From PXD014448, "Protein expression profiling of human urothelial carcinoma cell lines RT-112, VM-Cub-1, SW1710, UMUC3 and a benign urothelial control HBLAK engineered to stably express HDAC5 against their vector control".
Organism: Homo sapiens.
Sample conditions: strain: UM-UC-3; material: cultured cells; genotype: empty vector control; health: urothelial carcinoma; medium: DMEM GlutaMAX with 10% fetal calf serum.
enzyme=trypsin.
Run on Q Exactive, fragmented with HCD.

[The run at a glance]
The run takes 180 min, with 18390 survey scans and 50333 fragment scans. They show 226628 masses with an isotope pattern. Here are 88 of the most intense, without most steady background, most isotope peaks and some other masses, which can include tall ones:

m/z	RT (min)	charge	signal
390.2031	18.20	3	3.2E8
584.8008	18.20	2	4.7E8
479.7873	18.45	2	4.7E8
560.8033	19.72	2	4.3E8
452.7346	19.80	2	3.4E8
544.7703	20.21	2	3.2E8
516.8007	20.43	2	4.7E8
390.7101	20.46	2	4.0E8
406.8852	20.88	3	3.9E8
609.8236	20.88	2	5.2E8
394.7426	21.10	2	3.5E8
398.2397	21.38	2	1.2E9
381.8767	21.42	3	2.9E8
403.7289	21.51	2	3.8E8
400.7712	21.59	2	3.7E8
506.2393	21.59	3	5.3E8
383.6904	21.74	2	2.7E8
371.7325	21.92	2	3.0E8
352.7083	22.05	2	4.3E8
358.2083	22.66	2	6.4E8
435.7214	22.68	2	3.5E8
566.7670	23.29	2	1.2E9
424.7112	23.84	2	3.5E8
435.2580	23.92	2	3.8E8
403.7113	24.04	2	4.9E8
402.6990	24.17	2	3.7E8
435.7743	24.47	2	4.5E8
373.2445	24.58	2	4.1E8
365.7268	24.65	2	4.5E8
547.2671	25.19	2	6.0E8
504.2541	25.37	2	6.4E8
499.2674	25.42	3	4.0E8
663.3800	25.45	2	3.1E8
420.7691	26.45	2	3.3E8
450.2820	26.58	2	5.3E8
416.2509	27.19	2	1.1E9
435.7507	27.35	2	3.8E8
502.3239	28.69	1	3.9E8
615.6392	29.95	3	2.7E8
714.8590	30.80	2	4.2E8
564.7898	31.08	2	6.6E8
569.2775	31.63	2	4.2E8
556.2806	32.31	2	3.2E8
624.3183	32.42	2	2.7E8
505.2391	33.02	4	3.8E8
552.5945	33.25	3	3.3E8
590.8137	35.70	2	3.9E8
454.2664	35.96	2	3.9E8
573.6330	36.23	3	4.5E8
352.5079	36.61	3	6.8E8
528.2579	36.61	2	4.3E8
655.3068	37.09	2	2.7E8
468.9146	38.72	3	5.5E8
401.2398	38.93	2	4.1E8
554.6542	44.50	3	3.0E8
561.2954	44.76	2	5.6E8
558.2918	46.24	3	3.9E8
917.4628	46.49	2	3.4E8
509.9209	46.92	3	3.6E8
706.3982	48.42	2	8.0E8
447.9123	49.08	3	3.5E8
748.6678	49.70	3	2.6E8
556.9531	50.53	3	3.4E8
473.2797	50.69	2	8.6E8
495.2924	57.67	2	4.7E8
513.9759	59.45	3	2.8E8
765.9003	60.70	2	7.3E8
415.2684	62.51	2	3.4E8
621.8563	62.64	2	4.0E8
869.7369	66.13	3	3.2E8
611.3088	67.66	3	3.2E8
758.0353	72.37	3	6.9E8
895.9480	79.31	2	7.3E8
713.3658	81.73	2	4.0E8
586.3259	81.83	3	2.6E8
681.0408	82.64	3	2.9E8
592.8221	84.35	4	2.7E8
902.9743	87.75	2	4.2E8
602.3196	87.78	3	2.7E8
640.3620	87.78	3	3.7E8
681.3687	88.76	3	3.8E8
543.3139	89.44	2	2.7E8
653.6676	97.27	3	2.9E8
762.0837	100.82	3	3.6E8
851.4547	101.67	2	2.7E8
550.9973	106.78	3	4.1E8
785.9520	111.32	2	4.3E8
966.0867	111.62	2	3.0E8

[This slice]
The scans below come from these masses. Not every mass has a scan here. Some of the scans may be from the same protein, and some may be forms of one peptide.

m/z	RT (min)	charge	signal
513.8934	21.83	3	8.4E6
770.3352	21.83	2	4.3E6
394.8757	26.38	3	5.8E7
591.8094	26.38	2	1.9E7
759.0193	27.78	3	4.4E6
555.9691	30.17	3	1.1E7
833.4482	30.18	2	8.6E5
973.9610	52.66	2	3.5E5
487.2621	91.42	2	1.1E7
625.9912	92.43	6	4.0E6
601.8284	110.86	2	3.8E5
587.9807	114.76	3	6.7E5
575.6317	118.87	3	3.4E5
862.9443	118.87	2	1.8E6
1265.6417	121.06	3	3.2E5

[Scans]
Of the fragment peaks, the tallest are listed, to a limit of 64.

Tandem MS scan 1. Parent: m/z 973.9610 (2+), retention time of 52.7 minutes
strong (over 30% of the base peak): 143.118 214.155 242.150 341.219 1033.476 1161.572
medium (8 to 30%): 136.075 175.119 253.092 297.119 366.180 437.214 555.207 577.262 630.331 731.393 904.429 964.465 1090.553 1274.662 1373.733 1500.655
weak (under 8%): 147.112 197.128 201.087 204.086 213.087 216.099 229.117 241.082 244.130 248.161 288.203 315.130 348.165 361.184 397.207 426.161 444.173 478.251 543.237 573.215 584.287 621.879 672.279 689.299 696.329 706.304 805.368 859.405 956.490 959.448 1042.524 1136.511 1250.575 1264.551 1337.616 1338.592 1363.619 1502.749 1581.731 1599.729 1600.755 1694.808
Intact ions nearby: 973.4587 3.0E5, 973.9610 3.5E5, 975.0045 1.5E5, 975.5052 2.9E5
Fragment matches:
175.12 y1+
253.09 b2+
348.17 b3-H2O+
366.18 b3+
437.21 b4+
584.29 b5+
630.33 y7+
859.41 y9+
959.45 b8+
1264.55 y12+
1363.62 y13+
1581.73 y15+
1694.81 y16+
Putative peptide: HDIAFVEFENDGQAGAAR (fairly confident, 90%)

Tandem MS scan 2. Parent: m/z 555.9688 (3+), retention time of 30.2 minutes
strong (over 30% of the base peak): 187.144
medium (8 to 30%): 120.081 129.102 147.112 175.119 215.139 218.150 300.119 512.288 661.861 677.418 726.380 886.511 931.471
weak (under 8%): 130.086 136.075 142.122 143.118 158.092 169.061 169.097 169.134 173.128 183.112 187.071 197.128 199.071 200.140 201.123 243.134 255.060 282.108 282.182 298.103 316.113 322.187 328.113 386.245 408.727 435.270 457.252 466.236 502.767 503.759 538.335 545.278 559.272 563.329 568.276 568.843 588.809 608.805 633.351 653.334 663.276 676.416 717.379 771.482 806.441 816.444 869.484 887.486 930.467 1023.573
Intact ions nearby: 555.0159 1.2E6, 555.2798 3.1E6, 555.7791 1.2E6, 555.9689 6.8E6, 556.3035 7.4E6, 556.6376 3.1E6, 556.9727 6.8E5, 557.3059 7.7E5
Fragment matches:
129.10 y1-H2O+
130.09 y1-NH3+
147.11 y1+
169.06 internal-EG-H2O
187.07 internal-EG
187.14 a2+
197.13 b2-H2O+
200.14 y2-H2O+
201.12 y2-NH3+
215.14 b2+
218.15 y2+
243.13 internal-LE
298.10 internal-EGE-H2O
316.11 internal-EGE
386.25 y7++
512.29 y9++
633.35 y11++
661.86 y12++
717.38 y13-H2O++
726.38 y13++
771.48 y7+
869.48 y8-NH3+
886.51 y8+
1023.57 y9+
Putative peptide: TLEGELHDLRGQVAK (confident, 99%)

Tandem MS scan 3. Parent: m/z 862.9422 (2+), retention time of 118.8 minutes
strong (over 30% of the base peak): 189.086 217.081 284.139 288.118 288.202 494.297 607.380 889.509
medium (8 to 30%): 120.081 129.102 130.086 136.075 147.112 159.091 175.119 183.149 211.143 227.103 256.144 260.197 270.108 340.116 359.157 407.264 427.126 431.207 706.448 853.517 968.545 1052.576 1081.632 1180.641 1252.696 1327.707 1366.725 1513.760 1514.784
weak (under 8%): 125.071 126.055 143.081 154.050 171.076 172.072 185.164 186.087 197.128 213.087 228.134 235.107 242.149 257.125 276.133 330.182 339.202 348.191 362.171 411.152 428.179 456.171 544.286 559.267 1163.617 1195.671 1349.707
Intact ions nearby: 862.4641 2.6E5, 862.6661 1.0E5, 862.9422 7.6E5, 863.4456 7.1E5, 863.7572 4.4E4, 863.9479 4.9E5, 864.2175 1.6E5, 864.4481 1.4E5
Fragment matches:
120.08 Imm-F
129.10 y1-H2O+
130.09 y1-NH3+
143.08 internal-AA
147.11 y1+
172.07 internal-NG
186.09 internal-AN
189.09 a2+
217.08 b2+
228.13 internal-NL
235.11 internal-SF
257.13 internal-AAN
260.20 y2+
270.11 b3-H2O+
288.12 b3+
330.18 internal-LSF-H2O
348.19 internal-LSF
359.16 b4+
362.17 internal-DFV
407.26 y3+
456.17 b5-NH3+
494.30 y4+
607.38 y5+
706.45 y6+
853.52 y7+
968.55 y8+
1081.63 y9+
1195.67 y10+
1252.70 y11+
1349.71 y12-NH3+
1366.73 y12+
Putative peptide: SEAANGNLDFVLSFLK (confident, 99%)

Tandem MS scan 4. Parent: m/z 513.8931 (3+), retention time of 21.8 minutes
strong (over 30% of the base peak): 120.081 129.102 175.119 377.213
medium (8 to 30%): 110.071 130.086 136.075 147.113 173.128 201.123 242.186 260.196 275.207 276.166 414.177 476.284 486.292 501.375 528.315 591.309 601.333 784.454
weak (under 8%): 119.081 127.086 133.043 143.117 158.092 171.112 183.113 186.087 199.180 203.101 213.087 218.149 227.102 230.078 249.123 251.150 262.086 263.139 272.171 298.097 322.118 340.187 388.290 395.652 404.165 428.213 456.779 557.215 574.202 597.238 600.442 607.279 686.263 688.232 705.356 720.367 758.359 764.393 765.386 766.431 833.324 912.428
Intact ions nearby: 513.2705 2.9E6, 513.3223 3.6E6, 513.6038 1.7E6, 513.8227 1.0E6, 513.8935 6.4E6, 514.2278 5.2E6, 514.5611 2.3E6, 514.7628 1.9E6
Fragment matches:
110.07 Imm-H
120.08 Imm-F
133.04 Imm-C(cam)
158.09 y1-NH3+
175.12 y1+
249.12 a2+
276.17 y2+
377.21 y3+
414.18 b3+
476.28 y4+
574.20 b4+
591.31 y5+
705.36 y6+
Putative peptide: FEHC(+57.02)NFNDVTTR (confident, 99%)

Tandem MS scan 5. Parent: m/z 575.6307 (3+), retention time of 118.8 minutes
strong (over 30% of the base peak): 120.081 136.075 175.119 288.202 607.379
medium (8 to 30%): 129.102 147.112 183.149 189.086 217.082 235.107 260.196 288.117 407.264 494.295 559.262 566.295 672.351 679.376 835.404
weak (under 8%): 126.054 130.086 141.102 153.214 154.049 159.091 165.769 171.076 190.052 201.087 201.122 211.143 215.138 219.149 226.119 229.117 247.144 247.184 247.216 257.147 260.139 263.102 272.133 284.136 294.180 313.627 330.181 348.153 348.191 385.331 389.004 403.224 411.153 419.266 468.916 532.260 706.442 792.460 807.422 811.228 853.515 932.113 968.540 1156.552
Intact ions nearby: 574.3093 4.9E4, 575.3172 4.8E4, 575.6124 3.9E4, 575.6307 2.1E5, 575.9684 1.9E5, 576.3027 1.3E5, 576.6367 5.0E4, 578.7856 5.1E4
The same neutral mass as scan 3, at another charge and at about the same time. Recurring here: that scan's y1+, y2+, y3+, y4+, y5+, y6+, y7+ and y8+.
Fragment matches:
120.08 Imm-F
129.10 y1-H2O+
130.09 y1-NH3+
147.11 y1+
189.09 a2+
217.08 b2+
260.20 y2+
288.12 b3+
330.18 internal-LSF-H2O
348.19 internal-LSF
407.26 y3+
494.30 y4+
607.38 y5+
706.44 y6+
853.52 y7+
968.54 y8+
Putative peptide: SEAANGNLDFVLSFLK (confident, 99%)

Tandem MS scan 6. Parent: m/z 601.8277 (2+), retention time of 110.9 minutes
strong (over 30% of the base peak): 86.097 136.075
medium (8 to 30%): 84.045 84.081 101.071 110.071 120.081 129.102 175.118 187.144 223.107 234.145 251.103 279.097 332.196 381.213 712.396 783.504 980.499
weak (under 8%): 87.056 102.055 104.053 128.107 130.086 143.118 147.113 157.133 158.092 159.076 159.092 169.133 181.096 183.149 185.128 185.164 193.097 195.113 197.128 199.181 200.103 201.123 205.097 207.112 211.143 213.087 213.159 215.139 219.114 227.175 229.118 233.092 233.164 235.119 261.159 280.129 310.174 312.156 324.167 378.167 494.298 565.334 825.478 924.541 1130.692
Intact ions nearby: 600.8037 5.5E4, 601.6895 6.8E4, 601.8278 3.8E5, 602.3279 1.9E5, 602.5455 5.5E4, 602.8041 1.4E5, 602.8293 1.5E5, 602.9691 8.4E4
Fragment matches:
84.08 Imm-K-NH3
86.10 Imm-L/I
120.08 Imm-F
129.10 y1-H2O+
130.09 y1-NH3+
136.08 Imm-Y
147.11 y1+
157.13 internal-AL-CO
185.13 internal-AL
185.16 internal-VL-CO
213.16 internal-VL
219.11 internal-FA
233.16 internal-LF-CO
234.15 y2+
251.10 a2+
261.16 internal-LF
279.10 b2+
332.20 internal-LFA
378.17 b3+
381.21 y3+
494.30 y4+
565.33 y5+
712.40 y6+
825.48 y7+
924.54 y8+
Putative peptide: YDVLFALFSK (confident, 99%)

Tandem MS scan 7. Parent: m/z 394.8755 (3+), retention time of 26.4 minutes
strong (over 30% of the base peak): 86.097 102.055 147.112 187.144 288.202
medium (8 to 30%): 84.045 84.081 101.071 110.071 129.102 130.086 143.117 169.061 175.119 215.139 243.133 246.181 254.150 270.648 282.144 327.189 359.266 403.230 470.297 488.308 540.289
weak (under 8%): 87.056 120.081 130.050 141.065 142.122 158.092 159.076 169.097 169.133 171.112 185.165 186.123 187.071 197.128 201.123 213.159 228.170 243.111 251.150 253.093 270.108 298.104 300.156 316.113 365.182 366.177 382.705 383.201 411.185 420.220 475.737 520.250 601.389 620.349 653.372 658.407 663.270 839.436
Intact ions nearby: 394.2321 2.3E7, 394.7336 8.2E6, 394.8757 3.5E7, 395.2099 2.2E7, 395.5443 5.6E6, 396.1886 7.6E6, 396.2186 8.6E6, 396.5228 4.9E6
Compared with scan 2, the neutral mass is about 483.28 Da lighter. The peaks in common include scan 2's b2+. Moved by the same mass, divided by the ion's charge: that scan's y7+ to 288.20 (y2+ here), y8+ to 403.23 (y3+ here), y9+ to 540.29 (y4+ here), y9++ to 270.65 (y4++ here), y12++ to 420.22 (y7++ here).
Fragment matches:
84.05 Imm-E-H2O
86.10 Imm-L/I
102.06 Imm-E
110.07 Imm-H
158.09 y1-NH3+
159.08 internal-EG-CO
169.06 internal-EG-H2O
175.12 y1+
187.07 internal-EG
187.14 a2+
197.13 b2-H2O+
215.14 b2+
243.13 internal-LE
251.15 internal-LH
253.09 internal-HD
270.65 y4++
282.14 internal-LEG-H2O
288.20 y2+
298.10 internal-EGE-H2O
300.16 internal-LEG
316.11 internal-EGE
327.19 y5++
366.18 internal-LHD
382.71 y6-H2O++
383.20 y6-NH3++
403.23 y3+
420.22 y7++
475.74 y8-H2O++
540.29 y4+
653.37 y5+
839.44 y7+
Putative peptide: TLEGELHDLR (confident, 99%)

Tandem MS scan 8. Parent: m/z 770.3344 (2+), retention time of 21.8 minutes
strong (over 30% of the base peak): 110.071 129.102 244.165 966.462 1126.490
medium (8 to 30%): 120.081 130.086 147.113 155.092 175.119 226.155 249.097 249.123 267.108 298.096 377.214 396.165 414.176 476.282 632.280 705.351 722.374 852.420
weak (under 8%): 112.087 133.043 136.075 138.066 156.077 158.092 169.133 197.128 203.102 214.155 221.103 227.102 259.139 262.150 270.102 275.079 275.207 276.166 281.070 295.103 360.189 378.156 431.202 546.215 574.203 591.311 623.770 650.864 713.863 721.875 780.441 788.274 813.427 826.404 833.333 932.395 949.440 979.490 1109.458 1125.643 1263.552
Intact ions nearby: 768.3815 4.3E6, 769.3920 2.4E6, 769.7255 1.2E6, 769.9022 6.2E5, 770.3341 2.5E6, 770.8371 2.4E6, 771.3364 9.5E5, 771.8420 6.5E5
The same neutral mass as scan 4, at another charge and at about the same time. Shared peaks include scan 4's b3+, b4+, y1+, y2+, y3+, y4+, y5+ and y6+.
Fragment matches:
110.07 Imm-H
112.09 Imm-R-NH3
120.08 Imm-F
133.04 Imm-C(cam)
158.09 y1-NH3+
175.12 y1+
203.10 internal-TT
249.10 internal-EH-H2O
249.12 a2+
259.14 y2-NH3+
267.11 internal-EH
270.10 internal-HC(+57.02)-CO
275.08 internal-C(+57.02)N
276.17 y2+
298.10 internal-HC(+57.02)
360.19 y3-NH3+
377.21 y3+
396.17 b3-H2O+
414.18 b3+
476.28 y4+
546.22 a4+
574.20 b4+
591.31 y5+
623.77 y10-NH3++
632.28 y10++
705.35 y6+
852.42 y7+
949.44 y8-NH3+
966.46 y8+
1109.46 y9-NH3+
1126.49 y9+
1263.55 y10+
Putative peptide: FEHC(+57.02)NFNDVTTR (confident, 99%)

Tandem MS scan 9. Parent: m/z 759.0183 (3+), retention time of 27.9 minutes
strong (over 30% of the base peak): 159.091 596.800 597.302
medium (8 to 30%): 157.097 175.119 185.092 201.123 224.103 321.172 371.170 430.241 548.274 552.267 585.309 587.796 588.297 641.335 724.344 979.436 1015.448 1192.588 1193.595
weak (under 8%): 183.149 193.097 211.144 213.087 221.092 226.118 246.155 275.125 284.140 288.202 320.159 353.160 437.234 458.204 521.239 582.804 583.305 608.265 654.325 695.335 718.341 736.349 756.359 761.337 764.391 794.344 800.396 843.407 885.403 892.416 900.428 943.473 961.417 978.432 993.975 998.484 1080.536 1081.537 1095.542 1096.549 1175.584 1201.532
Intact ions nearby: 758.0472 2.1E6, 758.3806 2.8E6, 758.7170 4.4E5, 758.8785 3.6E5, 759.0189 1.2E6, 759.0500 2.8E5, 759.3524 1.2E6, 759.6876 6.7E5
Fragment matches:
157.10 a2+
159.09 Imm-W
175.12 y1+
185.09 b2+
246.16 y2+
353.16 b3-H2O+
371.17 b3+
430.24 y4+
458.20 b4+
552.27 internal-PPLED
843.41 y15-H2O++
900.43 y16-H2O++
978.43 b8+
1015.45 b18++
Putative peptide: SPWSNKYDPPLEDGAM(+57.02)PSAR (doubtful, 20%) / SPWSNKYDPPLE(+57.02)DGAMPSAR (doubtful, 15%)
The site of the modification is ambiguous.

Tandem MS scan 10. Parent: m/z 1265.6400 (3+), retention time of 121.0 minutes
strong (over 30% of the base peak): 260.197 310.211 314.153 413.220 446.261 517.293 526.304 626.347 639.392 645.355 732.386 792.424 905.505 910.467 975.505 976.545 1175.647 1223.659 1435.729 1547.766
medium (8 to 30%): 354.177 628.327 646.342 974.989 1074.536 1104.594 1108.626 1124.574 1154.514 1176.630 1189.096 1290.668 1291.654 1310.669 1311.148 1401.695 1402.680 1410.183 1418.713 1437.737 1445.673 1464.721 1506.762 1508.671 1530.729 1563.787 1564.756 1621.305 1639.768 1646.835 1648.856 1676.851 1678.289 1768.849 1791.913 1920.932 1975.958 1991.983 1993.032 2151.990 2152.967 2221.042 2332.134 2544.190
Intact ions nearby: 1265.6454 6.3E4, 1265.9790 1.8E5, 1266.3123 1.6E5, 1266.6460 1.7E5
Fragment matches:
260.20 y2+
446.26 y4+
517.29 y5+
628.33 y6-NH3+
645.36 y6+
792.42 y7+
905.51 y8+
975.51 b18++
976.55 y9+
1104.59 y10+
1124.57 b21++
1175.65 y11+
1189.10 b22++
1290.67 y12+
1401.70 y13-NH3+
1410.18 b26++
1418.71 y13+
1445.67 b27++
1464.72 y27++
1530.73 y14-NH3+
1547.77 y14+
1646.84 y15+
Putative peptide: M(+15.99)LVVLLQ(-17.03)ANRDPDAGIDEAQVEQDAQALFQAGELK (doubtful, 10%) / M(+15.99)LVVLLQANRDPDAGIDEAQ(-17.03)VEQDAQALFQAGELK (doubtful, 10%) / M(+15.99)LVVLLQAN(-17.03)RDPDAGIDEAQVEQDAQALFQAGELK (doubtful, 10%)
The site of the modification is ambiguous.

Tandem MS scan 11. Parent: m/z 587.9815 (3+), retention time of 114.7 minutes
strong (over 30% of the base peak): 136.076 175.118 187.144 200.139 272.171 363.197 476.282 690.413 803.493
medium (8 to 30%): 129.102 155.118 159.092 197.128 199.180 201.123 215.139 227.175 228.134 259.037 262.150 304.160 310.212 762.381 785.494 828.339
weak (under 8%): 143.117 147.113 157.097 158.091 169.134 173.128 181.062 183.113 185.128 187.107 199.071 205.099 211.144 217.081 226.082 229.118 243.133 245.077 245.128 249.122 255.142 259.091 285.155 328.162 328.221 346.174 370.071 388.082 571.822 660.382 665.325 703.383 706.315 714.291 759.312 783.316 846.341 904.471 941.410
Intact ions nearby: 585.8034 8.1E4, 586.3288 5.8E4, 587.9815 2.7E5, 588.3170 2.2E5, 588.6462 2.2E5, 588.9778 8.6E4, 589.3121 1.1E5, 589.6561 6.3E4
Fragment matches:
158.09 y1-NH3+
173.13 internal-SI-CO
175.12 y1+
183.11 internal-SI-H2O
187.14 internal-LT-CO
197.13 internal-LT-H2O
199.07 internal-TD-H2O
199.18 internal-IL-CO
200.14 a2+
201.12 internal-SI
215.14 internal-LT
217.08 internal-TD
227.18 internal-IL
228.13 b2+
245.08 internal-DE
259.09 internal-EE
262.15 y2+
285.16 b3+
310.21 internal-ILT-H2O
328.22 internal-ILT
346.17 y3-NH3+
363.20 y3+
476.28 y4+
690.41 y6+
759.31 b7+
803.49 y7+
828.34 b8-H2O+
846.34 b8+
941.41 b9-H2O+
Putative peptide: (+57.02)-GLGTDEESILTLLTSR (leaning, 65%)

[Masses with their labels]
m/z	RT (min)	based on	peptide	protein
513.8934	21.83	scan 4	FEHC(+57.02)NFNDVTTR	CD59
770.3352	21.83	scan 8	FEHC(+57.02)NFNDVTTR	CD59
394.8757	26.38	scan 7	TLEGELHDLR	LMNA
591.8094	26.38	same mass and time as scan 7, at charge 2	TLEGELHDLR	LMNA
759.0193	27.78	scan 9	SPWSNKYDPPLEDGAM(+57.02)PSAR (only a guess)	CAPZB, if the peptide is right
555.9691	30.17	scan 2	TLEGELHDLRGQVAK	LMNA
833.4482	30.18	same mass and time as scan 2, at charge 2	TLEGELHDLRGQVAK	LMNA
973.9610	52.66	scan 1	HDIAFVEFENDGQAGAAR	SNRPB2
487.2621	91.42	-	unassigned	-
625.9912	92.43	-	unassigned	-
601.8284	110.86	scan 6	YDVLFALFSK	RB1
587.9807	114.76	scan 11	(+57.02)-GLGTDEESILTLLTSR (uncertain)	ANXA5, if the peptide is right
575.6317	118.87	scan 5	SEAANGNLDFVLSFLK	LRPPRC
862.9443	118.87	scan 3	SEAANGNLDFVLSFLK	LRPPRC
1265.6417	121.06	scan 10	M(+15.99)LVVLLQ(-17.03)ANRDPDAGIDEAQVEQDAQALFQAGELK (only a guess)	ANXA5, if the peptide is right

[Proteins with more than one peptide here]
- Scans 2 and 7: 2 peptides of Prelamin-A/C (LMNA, P02545). These scans cover residues 157-171 of its 664 residues.